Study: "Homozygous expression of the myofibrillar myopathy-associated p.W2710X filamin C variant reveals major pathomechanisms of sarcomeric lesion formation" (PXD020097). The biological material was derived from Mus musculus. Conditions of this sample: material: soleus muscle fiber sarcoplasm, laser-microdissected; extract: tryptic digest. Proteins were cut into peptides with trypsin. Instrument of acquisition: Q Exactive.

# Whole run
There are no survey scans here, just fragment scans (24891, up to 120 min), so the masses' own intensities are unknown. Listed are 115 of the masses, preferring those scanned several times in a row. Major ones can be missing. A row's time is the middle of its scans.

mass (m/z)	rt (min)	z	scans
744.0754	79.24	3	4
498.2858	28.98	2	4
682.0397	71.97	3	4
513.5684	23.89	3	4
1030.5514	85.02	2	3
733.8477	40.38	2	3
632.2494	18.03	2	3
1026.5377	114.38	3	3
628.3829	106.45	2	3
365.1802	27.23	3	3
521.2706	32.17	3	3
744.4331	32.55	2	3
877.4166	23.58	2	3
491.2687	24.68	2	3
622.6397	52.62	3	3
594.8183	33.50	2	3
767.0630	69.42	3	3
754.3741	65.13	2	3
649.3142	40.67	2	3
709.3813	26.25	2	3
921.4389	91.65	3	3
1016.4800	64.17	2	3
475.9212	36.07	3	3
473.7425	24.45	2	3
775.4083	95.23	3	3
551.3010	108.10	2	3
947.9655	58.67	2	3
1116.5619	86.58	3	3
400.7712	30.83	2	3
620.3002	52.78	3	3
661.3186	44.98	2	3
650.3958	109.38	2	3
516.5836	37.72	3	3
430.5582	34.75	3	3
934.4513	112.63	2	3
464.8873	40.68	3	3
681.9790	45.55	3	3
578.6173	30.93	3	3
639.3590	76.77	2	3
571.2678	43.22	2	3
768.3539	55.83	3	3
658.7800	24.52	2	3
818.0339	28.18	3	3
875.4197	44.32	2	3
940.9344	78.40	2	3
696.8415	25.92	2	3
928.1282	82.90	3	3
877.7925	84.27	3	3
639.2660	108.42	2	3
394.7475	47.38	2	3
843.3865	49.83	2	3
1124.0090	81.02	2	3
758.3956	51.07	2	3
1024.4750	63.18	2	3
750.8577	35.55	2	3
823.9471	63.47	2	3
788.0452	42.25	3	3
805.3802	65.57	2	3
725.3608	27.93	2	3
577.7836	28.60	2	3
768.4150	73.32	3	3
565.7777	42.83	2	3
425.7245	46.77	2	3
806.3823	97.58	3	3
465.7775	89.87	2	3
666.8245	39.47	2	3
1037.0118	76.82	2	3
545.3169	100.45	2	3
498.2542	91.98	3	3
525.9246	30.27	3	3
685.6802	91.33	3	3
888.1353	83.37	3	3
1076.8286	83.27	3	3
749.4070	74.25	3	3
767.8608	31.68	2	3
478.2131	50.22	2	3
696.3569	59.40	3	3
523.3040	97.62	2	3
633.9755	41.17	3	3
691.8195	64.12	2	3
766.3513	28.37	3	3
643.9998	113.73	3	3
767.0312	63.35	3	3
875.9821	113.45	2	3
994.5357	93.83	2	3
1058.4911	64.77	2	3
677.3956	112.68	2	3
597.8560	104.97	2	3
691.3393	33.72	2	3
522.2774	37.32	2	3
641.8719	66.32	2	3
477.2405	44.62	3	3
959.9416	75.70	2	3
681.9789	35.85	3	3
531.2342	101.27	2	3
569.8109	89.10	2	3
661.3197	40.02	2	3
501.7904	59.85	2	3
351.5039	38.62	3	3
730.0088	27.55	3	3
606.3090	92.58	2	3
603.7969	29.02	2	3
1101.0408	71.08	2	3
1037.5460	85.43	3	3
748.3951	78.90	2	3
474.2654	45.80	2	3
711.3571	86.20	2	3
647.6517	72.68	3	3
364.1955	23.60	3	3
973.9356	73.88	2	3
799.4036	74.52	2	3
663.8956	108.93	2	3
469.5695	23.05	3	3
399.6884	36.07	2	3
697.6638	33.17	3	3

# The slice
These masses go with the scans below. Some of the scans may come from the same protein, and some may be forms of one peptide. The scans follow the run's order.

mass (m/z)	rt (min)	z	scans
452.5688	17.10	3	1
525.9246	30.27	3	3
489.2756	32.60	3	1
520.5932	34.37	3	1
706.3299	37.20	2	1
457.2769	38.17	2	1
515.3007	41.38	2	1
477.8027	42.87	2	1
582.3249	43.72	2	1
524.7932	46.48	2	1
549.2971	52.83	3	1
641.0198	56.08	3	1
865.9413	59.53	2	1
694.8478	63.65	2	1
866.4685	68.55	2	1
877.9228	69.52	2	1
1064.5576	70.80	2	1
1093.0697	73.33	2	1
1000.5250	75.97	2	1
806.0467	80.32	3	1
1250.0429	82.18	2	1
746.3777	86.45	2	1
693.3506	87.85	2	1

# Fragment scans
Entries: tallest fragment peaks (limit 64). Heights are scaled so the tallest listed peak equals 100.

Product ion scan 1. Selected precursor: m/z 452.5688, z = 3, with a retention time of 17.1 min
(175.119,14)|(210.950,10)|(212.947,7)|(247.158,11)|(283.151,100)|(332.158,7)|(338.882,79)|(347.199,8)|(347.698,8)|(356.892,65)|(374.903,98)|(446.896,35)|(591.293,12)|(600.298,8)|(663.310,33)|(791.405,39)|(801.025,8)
Peak assignments: 175.12 y1, 663.31 y5, 332.16 y5^2, 791.41 y6, 600.30 y9^2, 283.15 b4^2, 347.20 b5^2, 591.29 b9^2, 446.90 prec-NH3^3
Best hit: RRHDKPDFER
Estimated probability: 0.90
Protein: Titin (Ttn, A2ASS6)

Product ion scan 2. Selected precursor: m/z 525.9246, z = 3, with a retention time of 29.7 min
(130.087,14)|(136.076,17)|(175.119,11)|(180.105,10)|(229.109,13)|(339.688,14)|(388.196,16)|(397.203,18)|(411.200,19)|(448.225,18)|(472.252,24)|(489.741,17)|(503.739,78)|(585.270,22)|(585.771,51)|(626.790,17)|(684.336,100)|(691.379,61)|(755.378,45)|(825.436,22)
Peak assignments: 755.38 y6, 472.25 b4, 684.34 b6, 411.20 b7^2, 503.74 b9^2, 585.27 b10^2, 130.09 y1-NH3, 691.38 y6-CH4SO, 136.08 Y immonium
Best hit: DSLRPDHGQYM(ox)IK
Estimated probability: 0.90
Protein: Titin (Ttn, A2ASS6)

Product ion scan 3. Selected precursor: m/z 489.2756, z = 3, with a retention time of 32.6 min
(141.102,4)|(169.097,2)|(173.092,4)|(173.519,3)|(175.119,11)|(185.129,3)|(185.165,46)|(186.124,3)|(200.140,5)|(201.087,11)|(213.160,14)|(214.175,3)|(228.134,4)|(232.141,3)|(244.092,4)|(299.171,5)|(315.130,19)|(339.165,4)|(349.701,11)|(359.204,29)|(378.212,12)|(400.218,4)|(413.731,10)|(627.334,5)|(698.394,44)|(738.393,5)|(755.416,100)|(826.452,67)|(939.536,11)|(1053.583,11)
Peak assignments: 175.12 y1, 359.20 y3, 698.39 y6, 349.70 y6^2, 755.42 y7, 378.21 y7^2, 826.45 y8, 413.73 y8^2, 939.54 y9, 1053.58 y10, 627.33 y12^2, 213.16 b2, 738.39 y7-NH3, 185.17 a2, 173.09 int(AE-CO), 185.13 int(LA), 200.14 int(NL-CO), 201.09 int(AE), 228.13 int(NL), 244.09 int(EN), 299.17 int(NLA), 315.13 int(AEN)
Best hit: VLAENLAGPGK(cam)PSR
Estimated probability: 0.70
Protein: Titin (Ttn, A2ASS6), if the peptide is right

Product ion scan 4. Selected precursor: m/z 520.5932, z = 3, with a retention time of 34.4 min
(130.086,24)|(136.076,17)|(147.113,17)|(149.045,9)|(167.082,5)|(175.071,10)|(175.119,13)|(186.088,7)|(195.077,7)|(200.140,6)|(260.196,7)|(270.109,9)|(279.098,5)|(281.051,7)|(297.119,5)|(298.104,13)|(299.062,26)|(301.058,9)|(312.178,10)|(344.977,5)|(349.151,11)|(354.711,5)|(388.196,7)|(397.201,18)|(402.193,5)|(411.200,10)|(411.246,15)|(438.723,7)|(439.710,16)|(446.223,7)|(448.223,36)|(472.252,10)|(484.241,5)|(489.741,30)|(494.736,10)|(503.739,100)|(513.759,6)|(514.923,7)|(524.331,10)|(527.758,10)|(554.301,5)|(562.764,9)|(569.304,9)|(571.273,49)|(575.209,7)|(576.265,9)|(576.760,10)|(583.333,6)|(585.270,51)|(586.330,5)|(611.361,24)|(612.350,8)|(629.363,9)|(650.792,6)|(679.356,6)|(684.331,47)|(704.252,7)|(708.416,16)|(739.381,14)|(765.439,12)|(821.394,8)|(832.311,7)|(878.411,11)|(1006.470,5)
Compared with scan 2, the neutral mass is about 15.99 Da lighter. Shared peaks include scan 2's b4, b6, b7^2, b9^2 and b10^2. Moved by the same mass: scan 2's y6 to 739.38.
Peak assignments: 147.11 y1, 260.20 y2, 554.30 y4, 739.38 y6, 438.72 y7^2, 679.36 y11^2, 472.25 b4, 569.30 b5, 684.33 b6, 821.39 b7, 411.20 b7^2, 878.41 b8, 439.71 b8^2, 1006.47 b9, 503.74 b9^2, 585.27 b10^2, 650.79 b11^2, 130.09 y1-NH3, 402.19 b7-H2O^2, 494.74 b9-H2O^2, 576.27 b10-H2O^2, 576.76 b10-NH3^2, 175.07 a2, 186.09 int(GQ), 349.15 int(GQY), 136.08 Y immonium
Best hit: DSLRPDHGQYMIK
Estimated probability: 0.99
Protein: Titin (Ttn, A2ASS6)

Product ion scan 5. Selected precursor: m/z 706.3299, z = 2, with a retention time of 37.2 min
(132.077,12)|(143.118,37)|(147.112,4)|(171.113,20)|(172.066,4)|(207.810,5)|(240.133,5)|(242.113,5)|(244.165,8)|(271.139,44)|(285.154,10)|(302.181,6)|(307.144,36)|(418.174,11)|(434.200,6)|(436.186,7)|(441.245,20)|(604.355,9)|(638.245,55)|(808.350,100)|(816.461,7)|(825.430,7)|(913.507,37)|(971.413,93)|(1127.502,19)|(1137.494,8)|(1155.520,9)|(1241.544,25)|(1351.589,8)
Peak assignments: 147.11 y1, 307.14 y2, 436.19 y3, 638.25 y5, 808.35 y7, 971.41 y8, 1127.50 y9, 1241.54 y10, 171.11 b2, 285.15 b3, 441.25 b4, 418.17 y3-H2O, 143.12 a2, 271.14 int(NK(fo)), 434.20 int(NK(fo)Y)
Best hit: AVNK(fo)YGISDEC(cam)K
Estimated probability: 0.90
Protein: Titin (Ttn, A2ASS6)

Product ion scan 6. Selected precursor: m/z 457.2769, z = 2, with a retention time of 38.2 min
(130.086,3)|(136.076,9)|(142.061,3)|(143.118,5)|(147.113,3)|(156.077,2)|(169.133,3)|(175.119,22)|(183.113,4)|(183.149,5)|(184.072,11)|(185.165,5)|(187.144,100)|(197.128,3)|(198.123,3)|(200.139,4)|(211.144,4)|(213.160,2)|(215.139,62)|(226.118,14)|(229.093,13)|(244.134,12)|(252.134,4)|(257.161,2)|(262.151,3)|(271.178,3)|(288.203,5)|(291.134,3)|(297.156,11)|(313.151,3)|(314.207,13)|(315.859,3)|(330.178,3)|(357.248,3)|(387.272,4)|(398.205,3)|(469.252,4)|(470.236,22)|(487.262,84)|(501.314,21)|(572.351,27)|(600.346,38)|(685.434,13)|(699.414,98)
Peak assignments: 175.12 y1, 262.15 y2, 487.26 y4, 244.13 y4^2, 600.35 y5, 699.41 y6, 215.14 b2, 314.21 b3, 469.25 y4-H2O, 470.24 y4-NH3, 197.13 b2-H2O, 187.14 a2, 183.15 int(IP-CO), 185.17 int(LV-CO), 198.12 int(PQ-CO), 211.14 int(IP), 213.16 int(LV), 226.12 int(PQ), 313.15 int(PQS)
Best hit: TLVIPQSR
Estimated probability: 0.98
Protein: Titin (Ttn, A2ASS6)

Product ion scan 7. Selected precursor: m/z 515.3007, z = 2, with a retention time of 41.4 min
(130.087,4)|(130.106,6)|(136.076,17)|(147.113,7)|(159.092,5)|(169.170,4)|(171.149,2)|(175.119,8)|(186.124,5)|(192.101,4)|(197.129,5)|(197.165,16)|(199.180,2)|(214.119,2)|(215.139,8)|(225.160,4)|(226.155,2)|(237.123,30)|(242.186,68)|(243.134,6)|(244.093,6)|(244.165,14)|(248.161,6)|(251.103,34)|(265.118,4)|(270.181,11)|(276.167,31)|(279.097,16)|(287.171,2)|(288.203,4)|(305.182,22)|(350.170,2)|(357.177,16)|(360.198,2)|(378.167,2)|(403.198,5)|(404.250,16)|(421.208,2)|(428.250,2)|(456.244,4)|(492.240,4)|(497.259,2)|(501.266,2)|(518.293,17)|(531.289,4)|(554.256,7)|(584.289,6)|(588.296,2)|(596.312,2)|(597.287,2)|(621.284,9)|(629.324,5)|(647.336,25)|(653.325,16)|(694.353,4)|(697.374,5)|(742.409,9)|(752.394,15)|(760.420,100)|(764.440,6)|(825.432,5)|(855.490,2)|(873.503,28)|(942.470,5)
Peak assignments: 147.11 y1, 248.16 y2, 305.18 y3, 404.25 y4, 518.29 y5, 647.34 y6, 760.42 y7, 873.50 y8, 270.18 b2, 130.09 y1-NH3, 287.17 y3-H2O, 501.27 y5-NH3, 629.32 y6-H2O, 742.41 y7-H2O, 855.49 y8-H2O, 428.25 y8-H2O^2, 242.19 a2, 186.12 int(NV-CO), 214.12 int(NV), 215.14 int(IE-CO), 243.13 int(IE), 244.09 int(EN), 357.18 int(IEN), 456.24 int(IENV)
Best hit: (cam)-VIIENVGTK
Estimated probability: 0.85
Protein: Titin (Ttn, A2ASS6)

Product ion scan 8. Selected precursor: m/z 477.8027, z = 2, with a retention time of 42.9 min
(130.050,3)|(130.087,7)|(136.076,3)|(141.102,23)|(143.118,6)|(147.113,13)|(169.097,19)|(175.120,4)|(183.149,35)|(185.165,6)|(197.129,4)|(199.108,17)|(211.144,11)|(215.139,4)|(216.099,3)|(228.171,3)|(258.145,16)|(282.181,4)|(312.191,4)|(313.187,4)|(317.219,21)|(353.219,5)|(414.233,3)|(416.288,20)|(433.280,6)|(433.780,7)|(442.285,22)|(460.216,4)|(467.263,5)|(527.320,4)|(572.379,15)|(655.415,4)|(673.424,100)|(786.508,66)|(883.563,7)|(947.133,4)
Peak assignments: 147.11 y1, 317.22 y3, 416.29 y4, 572.38 y5, 673.42 y6, 786.51 y7, 883.56 y8, 442.29 y8^2, 169.10 b2, 282.18 b3, 130.09 y1-NH3, 655.42 y6-H2O, 433.28 y8-H2O^2, 141.10 a2, 183.15 int(PI-CO), 197.13 int(IT-H2O), 211.14 int(PI), 215.14 int(IT), 258.15 int(TK(fo)), 312.19 int(PIT), 313.19 int(K(fo)VG), 414.23 int(TK(fo)VG), 433.78 y8-H2O^2 isotope
Best hit: APITK(fo)VGLK
Estimated probability: 0.90
Protein: Titin (Ttn, A2ASS6)

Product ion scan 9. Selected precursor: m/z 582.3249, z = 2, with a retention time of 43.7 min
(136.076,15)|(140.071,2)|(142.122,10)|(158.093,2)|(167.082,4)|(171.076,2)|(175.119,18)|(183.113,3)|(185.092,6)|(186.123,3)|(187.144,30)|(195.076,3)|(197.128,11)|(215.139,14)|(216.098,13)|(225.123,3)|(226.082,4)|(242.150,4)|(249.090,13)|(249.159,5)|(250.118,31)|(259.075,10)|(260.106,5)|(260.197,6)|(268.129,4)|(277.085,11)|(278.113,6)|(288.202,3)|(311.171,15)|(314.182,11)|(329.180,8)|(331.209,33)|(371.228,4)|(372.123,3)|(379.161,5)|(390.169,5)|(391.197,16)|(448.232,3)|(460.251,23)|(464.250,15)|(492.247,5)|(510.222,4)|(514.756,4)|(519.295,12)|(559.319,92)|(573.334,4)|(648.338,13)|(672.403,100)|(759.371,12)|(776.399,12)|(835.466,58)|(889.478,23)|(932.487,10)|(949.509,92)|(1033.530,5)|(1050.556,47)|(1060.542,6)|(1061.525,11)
Peak assignments: 175.12 y1, 331.21 y2, 460.25 y3, 559.32 y4, 672.40 y5, 835.47 y6, 949.51 y7, 1050.56 y8, 215.14 b2, 329.18 b3, 492.25 b4, 158.09 y1-NH3, 314.18 y2-NH3, 932.49 y7-NH3, 1033.53 y8-NH3, 197.13 b2-H2O, 311.17 b3-H2O, 187.14 a2, 464.25 a4, 216.10 int(TN), 250.12 int(NY-CO), 278.11 int(NY), 379.16 int(TNY), 391.20 int(NYI), 136.08 Y immonium
Best hit: ITNYIVEK(fo)R
Estimated probability: 0.90
Protein: Titin (Ttn, A2ASS6)

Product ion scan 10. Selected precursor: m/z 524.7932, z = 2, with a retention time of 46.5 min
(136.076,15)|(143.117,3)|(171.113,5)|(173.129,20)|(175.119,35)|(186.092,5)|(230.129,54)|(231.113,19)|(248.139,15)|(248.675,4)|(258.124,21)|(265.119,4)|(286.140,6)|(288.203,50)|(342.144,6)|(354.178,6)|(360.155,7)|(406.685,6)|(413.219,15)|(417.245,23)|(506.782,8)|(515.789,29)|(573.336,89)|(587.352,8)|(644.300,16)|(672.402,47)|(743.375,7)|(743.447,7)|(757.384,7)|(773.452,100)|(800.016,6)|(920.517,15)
Peak assignments: 175.12 y1, 288.20 y2, 417.25 y3, 573.34 y4, 672.40 y5, 773.45 y6, 920.52 y7, 258.12 b2-H2O, 360.16 b3-NH3, 743.38 b6-H2O, 248.14 a2, 515.79 prec-H2O^2, 286.14 int(K(fo)E)
Best hit: QFTVK(fo)EIR
Estimated probability: 0.90
Protein: Titin (Ttn, A2ASS6)

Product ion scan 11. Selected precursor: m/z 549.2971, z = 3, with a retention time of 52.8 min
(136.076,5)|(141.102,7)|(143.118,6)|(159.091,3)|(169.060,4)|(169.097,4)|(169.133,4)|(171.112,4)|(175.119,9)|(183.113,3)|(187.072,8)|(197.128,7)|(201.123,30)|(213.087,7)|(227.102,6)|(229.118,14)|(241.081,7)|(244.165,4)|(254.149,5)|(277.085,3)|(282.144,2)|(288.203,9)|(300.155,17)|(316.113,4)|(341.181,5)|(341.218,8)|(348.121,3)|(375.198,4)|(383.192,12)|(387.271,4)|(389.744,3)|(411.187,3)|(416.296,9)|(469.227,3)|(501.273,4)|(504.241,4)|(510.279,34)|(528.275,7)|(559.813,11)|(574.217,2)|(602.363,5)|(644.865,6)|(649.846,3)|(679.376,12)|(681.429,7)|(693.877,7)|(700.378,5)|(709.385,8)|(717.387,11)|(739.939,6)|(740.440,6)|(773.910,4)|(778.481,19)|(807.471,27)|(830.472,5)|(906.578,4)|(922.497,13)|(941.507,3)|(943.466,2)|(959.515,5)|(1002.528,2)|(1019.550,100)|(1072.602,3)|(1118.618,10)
Peak assignments: 175.12 y1, 288.20 y2, 387.27 y3, 679.38 y5, 807.47 y6, 922.50 y7, 1019.55 y8, 510.28 y8^2, 1118.62 y9, 559.81 y9^2, 644.87 y11^2, 709.39 y12^2, 773.91 y13^2, 229.12 b2, 1002.53 y8-NH3, 501.27 y8-H2O^2, 700.38 y12-H2O^2, 201.12 a2, 143.12 int(GI-CO), 169.06 int(EG-H2O), 169.13 int(VP-CO), 171.11 int(GI), 187.07 int(EG), 197.13 int(VP), 213.09 int(PD), 282.14 int(EGI-H2O), 300.16 int(EGI), 316.11 int(EEG), 341.18 int(PDK), 136.08 Y immonium
Best hit: VEEGIVPDKEYVLR
Estimated probability: 0.99
Protein: Titin (Ttn, A2ASS6)

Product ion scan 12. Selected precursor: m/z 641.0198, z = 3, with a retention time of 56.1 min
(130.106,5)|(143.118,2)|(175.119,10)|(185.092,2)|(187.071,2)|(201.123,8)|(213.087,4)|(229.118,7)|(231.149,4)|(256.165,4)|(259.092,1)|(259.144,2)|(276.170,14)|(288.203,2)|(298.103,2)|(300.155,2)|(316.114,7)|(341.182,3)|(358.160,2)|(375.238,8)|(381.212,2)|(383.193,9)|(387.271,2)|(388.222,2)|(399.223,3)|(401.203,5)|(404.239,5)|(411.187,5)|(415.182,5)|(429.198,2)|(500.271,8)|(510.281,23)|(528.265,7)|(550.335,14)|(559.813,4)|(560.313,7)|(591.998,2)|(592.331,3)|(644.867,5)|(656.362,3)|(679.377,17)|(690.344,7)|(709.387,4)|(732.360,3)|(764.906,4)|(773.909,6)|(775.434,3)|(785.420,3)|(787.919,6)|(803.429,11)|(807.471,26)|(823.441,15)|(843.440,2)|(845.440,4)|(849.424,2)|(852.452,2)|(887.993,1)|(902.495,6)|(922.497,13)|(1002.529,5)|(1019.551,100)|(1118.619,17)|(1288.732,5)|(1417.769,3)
Compared with scan 11, this peptide measures about 275.17 Da heavier. Recurring here: scan 11's y7, y8, y8^2, y9, y9^2, y11^2, y12^2 and y13^2.
Peak assignments: 175.12 y1, 288.20 y2, 387.27 y3, 550.34 y4, 679.38 y5, 807.47 y6, 404.24 y6^2, 922.50 y7, 1019.55 y8, 510.28 y8^2, 1118.62 y9, 559.81 y9^2, 1288.73 y11, 644.87 y11^2, 1417.77 y12, 709.39 y12^2, 773.91 y13^2, 823.44 y14^2, 592.00 y15^3, 276.17 b2, 375.24 b3, 690.34 b6, 803.43 b7, 902.50 b8, 1002.53 y8-NH3, 764.91 y13-H2O^2, 259.14 b2-NH3, 785.42 b7-H2O, 775.43 a7, 185.09 int(PD-CO), 187.07 int(EG), 201.12 int(VE-CO), 213.09 int(PD), 229.12 int(VE), 259.09 int(EE), 298.10 int(EEG-H2O), 300.16 int(EGI), 316.11 int(EEG), 341.18 int(PDK), 358.16 int(VEE), 399.22 int(EGIV), 415.18 int(VEEG), 429.20 int(EEGI), 732.36 int(PDKEYV), 592.33 y15^3 isotope
Best hit: FKVEEGIVPDKEYVLR
Estimated probability: 0.99
Protein: Titin (Ttn, A2ASS6)

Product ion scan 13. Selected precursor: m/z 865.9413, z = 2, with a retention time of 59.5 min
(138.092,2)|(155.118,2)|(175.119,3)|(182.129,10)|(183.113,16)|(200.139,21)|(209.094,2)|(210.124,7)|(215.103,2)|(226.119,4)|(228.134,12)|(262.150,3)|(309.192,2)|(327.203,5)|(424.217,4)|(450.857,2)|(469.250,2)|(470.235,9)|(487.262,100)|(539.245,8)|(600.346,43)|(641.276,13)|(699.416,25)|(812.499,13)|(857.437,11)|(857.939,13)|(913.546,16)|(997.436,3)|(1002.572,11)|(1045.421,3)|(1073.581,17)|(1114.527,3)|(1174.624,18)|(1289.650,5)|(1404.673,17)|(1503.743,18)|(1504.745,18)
Relative to scan 6, the neutral mass is about 817.33 Da heavier. The peaks in common include scan 6's y1, y2, y4, y5 and y6.
Peak assignments: 175.12 y1, 262.15 y2, 487.26 y4, 600.35 y5, 699.42 y6, 812.50 y7, 913.55 y8, 1073.58 y9, 1174.62 y10, 1289.65 y11, 1404.67 y12, 1503.74 y13, 228.13 b2, 327.20 b3, 469.25 y4-H2O, 470.24 y4-NH3, 210.12 b2-H2O, 309.19 b3-H2O, 424.22 b4-H2O, 539.25 b5-H2O, 641.28 b6-NH3, 200.14 a2, 215.10 int(VD), 226.12 int(PQ), 1504.75 y13 isotope
Best hit: QVVDDTC(cam)TLVIPQSR
Estimated probability: 0.99
Protein: Titin (Ttn, A2ASS6)

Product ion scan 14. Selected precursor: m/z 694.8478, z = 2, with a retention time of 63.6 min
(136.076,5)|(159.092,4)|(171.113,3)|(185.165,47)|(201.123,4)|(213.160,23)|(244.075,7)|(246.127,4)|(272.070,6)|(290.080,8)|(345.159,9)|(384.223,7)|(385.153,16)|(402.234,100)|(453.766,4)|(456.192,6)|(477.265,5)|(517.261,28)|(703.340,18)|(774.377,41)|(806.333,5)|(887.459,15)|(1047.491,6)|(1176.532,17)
Peak assignments: 402.23 y4, 517.26 y5, 703.34 y6, 774.38 y7, 887.46 y8, 1047.49 y9, 1176.53 y10, 213.16 b2, 384.22 y4-H2O, 185.17 a2, 272.07 int(EC(cam)-H2O), 290.08 int(EC(cam)), 345.16 int(C(cam)LA), 159.09 W immonium
Best hit: IVEC(cam)LAWDPTGK
Estimated probability: 0.99
Protein: Titin (Ttn, A2ASS6)

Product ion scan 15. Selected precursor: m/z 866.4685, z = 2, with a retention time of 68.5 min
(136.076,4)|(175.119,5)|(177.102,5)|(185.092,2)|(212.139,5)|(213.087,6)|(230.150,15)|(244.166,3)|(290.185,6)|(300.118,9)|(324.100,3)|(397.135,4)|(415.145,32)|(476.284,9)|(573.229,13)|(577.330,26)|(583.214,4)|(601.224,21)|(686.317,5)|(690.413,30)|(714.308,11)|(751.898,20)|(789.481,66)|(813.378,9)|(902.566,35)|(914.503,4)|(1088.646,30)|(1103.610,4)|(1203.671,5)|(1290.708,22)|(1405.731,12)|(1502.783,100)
Peak assignments: 175.12 y1, 476.28 y4, 577.33 y5, 690.41 y6, 789.48 y7, 902.57 y8, 1088.65 y9, 1203.67 y10, 1290.71 y11, 1405.73 y12, 1502.78 y13, 751.90 y13^2, 230.15 b2, 212.14 b2-H2O, 185.09 int(PD-CO), 213.09 int(PD), 300.12 int(PDS), 415.15 int(PDSD), 601.22 int(PDSDW), 714.31 int(PDSDWI)
Best hit: TKPDSDWIVITSTLR
Estimated probability: 0.99
Protein: Titin (Ttn, A2ASS6)

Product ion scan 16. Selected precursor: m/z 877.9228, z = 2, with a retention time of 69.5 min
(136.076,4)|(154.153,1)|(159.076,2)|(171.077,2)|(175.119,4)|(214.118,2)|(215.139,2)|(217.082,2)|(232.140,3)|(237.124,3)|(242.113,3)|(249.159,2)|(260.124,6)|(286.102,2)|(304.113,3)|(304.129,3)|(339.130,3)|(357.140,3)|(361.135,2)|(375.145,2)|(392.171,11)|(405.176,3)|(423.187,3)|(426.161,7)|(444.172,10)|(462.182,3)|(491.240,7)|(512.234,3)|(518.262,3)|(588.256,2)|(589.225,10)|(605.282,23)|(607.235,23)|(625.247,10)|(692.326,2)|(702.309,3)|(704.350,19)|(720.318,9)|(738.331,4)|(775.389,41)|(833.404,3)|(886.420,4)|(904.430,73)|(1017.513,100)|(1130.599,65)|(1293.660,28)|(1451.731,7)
Peak assignments: 175.12 y1, 232.14 y2, 392.17 y3, 491.24 y4, 605.28 y5, 704.35 y6, 775.39 y7, 904.43 y8, 1017.51 y9, 1130.60 y10, 1293.66 y11, 1451.73 y13, 304.11 b3, 361.14 b4, 462.18 b5, 625.25 b6, 738.33 b7, 375.15 y3-NH3, 588.26 y5-NH3, 886.42 y8-H2O, 286.10 b3-H2O, 444.17 b5-H2O, 607.24 b6-H2O, 720.32 b7-H2O, 833.40 b8-H2O, 159.08 int(TG), 214.12 int(VN), 217.08 int(DT), 242.11 int(TGT-H2O), 260.12 int(TGT), 423.19 int(TGTY), 136.08 Y immonium
Best hit: SDTGTYIIEAVNVC(cam)GR
Estimated probability: 0.99
Protein: Titin (Ttn, A2ASS6)

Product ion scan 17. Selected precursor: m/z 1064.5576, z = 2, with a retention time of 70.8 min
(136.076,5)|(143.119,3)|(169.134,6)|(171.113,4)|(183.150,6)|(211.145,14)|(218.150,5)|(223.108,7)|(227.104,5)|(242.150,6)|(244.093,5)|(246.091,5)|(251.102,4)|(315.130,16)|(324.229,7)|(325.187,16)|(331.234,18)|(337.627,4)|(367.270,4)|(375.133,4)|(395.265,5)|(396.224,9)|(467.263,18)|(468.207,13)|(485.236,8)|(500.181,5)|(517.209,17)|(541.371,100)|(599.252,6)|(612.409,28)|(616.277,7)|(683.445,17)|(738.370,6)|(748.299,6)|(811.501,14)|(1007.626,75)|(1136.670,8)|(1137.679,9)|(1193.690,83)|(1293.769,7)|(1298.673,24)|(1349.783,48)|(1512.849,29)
Peak assignments: 218.15 y2, 331.23 y3, 541.37 y5, 612.41 y6, 683.45 y7, 811.50 y8, 1007.63 y10, 1136.67 y11, 1193.69 y12, 1349.78 y14, 1512.85 y15, 171.11 b2, 242.15 b3, 485.24 b5, 616.28 b6, 468.21 b5-NH3, 599.25 b6-NH3, 143.12 a2, 183.15 int(PI-CO), 211.15 int(PI), 227.10 int(EP), 244.09 int(EN), 246.09 int(NM), 315.13 int(AEN), 324.23 int(PII), 325.19 int(PVQ), 375.13 int(ENM), 395.27 int(APII), 396.22 int(PVQA), 467.26 int(PVQAA), 136.08 Y immonium, 1137.68 y11 isotope
Best hit: VAAENMYGVGEPVQAAPIIAK
Estimated probability: 0.99
Protein: Titin (Ttn, A2ASS6)

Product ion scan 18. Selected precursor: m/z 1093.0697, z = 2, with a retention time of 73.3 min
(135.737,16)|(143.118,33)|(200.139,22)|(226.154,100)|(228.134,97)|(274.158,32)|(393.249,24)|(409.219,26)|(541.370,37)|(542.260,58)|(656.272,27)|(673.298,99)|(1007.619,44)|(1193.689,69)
Peak assignments: 541.37 y5, 1007.62 y10, 1193.69 y12, 228.13 b2, 542.26 b5, 673.30 b6, 656.27 b6-NH3, 200.14 a2
Best hit: (cam)-VAAENMYGVGEPVQAAPIIAK
Estimated probability: 0.40
Protein: Titin (Ttn, A2ASS6), if the peptide is right

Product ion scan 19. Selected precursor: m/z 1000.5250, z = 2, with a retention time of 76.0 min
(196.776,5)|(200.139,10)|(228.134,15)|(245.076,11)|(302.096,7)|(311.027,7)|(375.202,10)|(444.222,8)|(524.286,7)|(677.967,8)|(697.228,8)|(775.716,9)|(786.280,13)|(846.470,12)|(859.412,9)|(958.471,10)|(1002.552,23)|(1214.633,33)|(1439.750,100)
Peak assignments: 846.47 y8, 1002.55 y9, 1214.63 y11, 1439.75 y14, 228.13 b2, 375.20 b3, 444.22 b4-H2O, 200.14 a2
Best hit: NLFSVPGAPDK(fo)PTVSSVTR
Estimated probability: 0.40
Protein: Titin (Ttn, A2ASS6), if the peptide is right

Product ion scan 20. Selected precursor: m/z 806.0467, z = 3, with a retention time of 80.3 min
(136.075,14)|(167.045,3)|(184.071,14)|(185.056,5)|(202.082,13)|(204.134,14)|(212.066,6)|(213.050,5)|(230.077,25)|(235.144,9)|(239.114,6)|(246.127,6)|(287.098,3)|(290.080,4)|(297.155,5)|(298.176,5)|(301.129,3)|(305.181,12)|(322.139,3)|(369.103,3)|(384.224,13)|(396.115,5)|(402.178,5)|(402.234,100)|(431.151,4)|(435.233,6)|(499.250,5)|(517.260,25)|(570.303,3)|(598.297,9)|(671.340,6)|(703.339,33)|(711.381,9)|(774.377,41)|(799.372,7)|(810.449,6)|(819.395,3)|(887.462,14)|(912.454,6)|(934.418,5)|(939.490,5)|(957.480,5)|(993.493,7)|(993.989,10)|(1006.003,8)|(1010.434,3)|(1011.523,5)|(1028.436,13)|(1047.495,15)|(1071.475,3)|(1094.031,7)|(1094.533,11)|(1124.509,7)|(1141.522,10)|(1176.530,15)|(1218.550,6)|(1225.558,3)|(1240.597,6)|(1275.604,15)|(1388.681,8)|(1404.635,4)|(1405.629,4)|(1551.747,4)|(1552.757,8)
Relative to scan 14, the neutral mass is about 1027.44 Da heavier. Recurring here: scan 14's y4, y5, y6, y7, y8, y9 and y10. Shifted by that mass: that scan's b2 to 1240.60 (b12 here).
Peak assignments: 204.13 y2, 305.18 y3, 402.23 y4, 517.26 y5, 703.34 y6, 774.38 y7, 887.46 y8, 1047.50 y9, 1176.53 y10, 1275.60 y11, 1388.68 y12, 1551.75 y13, 993.49 y17^2, 1094.03 y20^2, 230.08 b2, 287.10 b3, 431.15 b5, 1028.44 b10, 1141.52 b11, 1240.60 b12, 384.22 y4-H2O, 499.25 y5-H2O, 435.23 y8-H2O^2, 212.07 b2-H2O, 213.05 b2-NH3, 1010.43 b10-H2O, 1124.51 b11-NH3, 202.08 a2, 239.11 int(TH), 290.08 int(EC(cam)), 298.18 int(PVT), 301.13 int(HY), 402.18 int(THY), 598.30 int(PVTHY), 711.38 int(PVTHYI), 136.08 Y immonium, 993.99 y17^2 isotope, 1094.53 y20^2 isotope
Best hit: NDGGSPVTHYIVEC(cam)LAWDPTGK
Estimated probability: 0.99
Protein: Titin (Ttn, A2ASS6)
Likely interfering peptide: VYGSPPISVLWFHDGNEISSGR (3+, m/z 806.40): 819.40 y8, 934.42 y9, 1071.48 y10, 1218.55 y11, 1404.64 y12

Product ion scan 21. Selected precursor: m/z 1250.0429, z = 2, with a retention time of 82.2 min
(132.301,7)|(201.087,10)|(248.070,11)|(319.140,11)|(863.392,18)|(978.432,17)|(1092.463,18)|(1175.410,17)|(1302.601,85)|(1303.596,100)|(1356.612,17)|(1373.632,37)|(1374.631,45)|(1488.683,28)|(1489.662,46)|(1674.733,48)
Peak assignments: 319.14 y2, 863.39 y8, 1092.46 y10, 1302.60 y12, 1373.63 y13, 1488.68 y14, 1674.73 y15, 201.09 b2, 1356.61 y13-NH3, 248.07 int(SC(cam)), 1303.60 y12 isotope, 1374.63 y13 isotope
Best hit: AESC(cam)YLTWDAPLDNGGSEITHY
Estimated probability: 0.90
Protein: Titin (Ttn, A2ASS6)

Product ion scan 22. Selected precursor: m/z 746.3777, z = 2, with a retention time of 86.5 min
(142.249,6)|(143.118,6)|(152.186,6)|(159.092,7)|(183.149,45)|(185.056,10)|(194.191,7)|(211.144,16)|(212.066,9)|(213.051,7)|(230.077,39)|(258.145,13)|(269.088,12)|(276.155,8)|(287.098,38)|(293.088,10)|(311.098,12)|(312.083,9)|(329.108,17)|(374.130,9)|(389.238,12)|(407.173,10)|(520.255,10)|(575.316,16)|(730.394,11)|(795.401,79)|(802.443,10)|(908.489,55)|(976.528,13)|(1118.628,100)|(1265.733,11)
Peak assignments: 276.16 y2, 389.24 y3, 575.32 y4, 795.40 y6, 908.49 y7, 1118.63 y9, 230.08 b2, 287.10 b3, 374.13 b4, 258.15 y2-H2O, 212.07 b2-H2O, 213.05 b2-NH3, 269.09 b3-H2O, 183.15 int(PI-CO), 211.14 int(PI), 407.17 int(GYW), 520.26 int(LGYW), 730.39 int(PILGYW), 159.09 W immonium
Best hit: DNGSPILGYWLEK
Estimated probability: 0.99
Protein: Titin (Ttn, A2ASS6)

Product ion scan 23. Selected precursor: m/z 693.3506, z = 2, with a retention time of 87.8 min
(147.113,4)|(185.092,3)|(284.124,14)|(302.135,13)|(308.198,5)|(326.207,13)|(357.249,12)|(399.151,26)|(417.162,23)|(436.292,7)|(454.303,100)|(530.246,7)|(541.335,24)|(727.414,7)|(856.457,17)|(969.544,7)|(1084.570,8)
Peak assignments: 147.11 y1, 357.25 y3, 454.30 y4, 541.34 y5, 727.41 y6, 856.46 y7, 969.54 y8, 1084.57 y9, 302.14 b3, 417.16 b4, 530.25 b5, 436.29 y4-H2O, 284.12 b3-H2O, 399.15 b4-H2O, 185.09 int(SP), 308.20 int(PPL)
Best hit: (fo)-SSVDLEWSPPLK
Estimated probability: 0.85
Protein: Titin (Ttn, A2ASS6)

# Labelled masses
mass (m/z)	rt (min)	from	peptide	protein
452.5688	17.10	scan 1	RRHDKPDFER	Ttn
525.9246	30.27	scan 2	DSLRPDHGQYM(ox)IK	Ttn
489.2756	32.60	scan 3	VLAENLAGPGK(cam)PSR (uncertain)	Ttn, if the peptide is right
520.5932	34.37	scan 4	DSLRPDHGQYMIK	Ttn
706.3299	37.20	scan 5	AVNK(fo)YGISDEC(cam)K	Ttn
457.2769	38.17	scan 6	TLVIPQSR	Ttn
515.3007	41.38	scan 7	(cam)-VIIENVGTK	Ttn
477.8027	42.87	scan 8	APITK(fo)VGLK	Ttn
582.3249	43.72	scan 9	ITNYIVEK(fo)R	Ttn
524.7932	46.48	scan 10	QFTVK(fo)EIR	Ttn
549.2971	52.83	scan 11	VEEGIVPDKEYVLR	Ttn
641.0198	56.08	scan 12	FKVEEGIVPDKEYVLR	Ttn
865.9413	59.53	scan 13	QVVDDTC(cam)TLVIPQSR	Ttn
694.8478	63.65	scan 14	IVEC(cam)LAWDPTGK	Ttn
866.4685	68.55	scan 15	TKPDSDWIVITSTLR	Ttn
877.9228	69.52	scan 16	SDTGTYIIEAVNVC(cam)GR	Ttn
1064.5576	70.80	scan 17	VAAENMYGVGEPVQAAPIIAK	Ttn
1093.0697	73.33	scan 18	(cam)-VAAENMYGVGEPVQAAPIIAK (only a guess)	Ttn, if the peptide is right
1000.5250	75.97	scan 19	NLFSVPGAPDK(fo)PTVSSVTR (only a guess)	Ttn, if the peptide is right
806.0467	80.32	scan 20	NDGGSPVTHYIVEC(cam)LAWDPTGK	Ttn
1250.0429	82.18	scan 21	AESC(cam)YLTWDAPLDNGGSEITHY	Ttn
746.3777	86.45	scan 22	DNGSPILGYWLEK	Ttn
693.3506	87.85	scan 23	(fo)-SSVDLEWSPPLK	Ttn

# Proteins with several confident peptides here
- Scans 1, 2, 4, 5, 6, 7, 8, 9, 10, 11, 12, 13, 14, 15, 16, 17, 20, 21, 22 and 23: 19 peptides of Titin (Ttn, A2ASS6). These scans cover residues 15545-15560, 15646-15666, 15904-15912, 16133-16148, 16559-16571, 16633-16647, 16717-16729, 16849-16856, 16939-16947, 17123-17132, 17300-17321, 17364-17375, 17440-17448, 17826-17847, 17962-17976 and 18224-18235 of its 35213 residues. Scans 3, 18 and 19 may belong here too.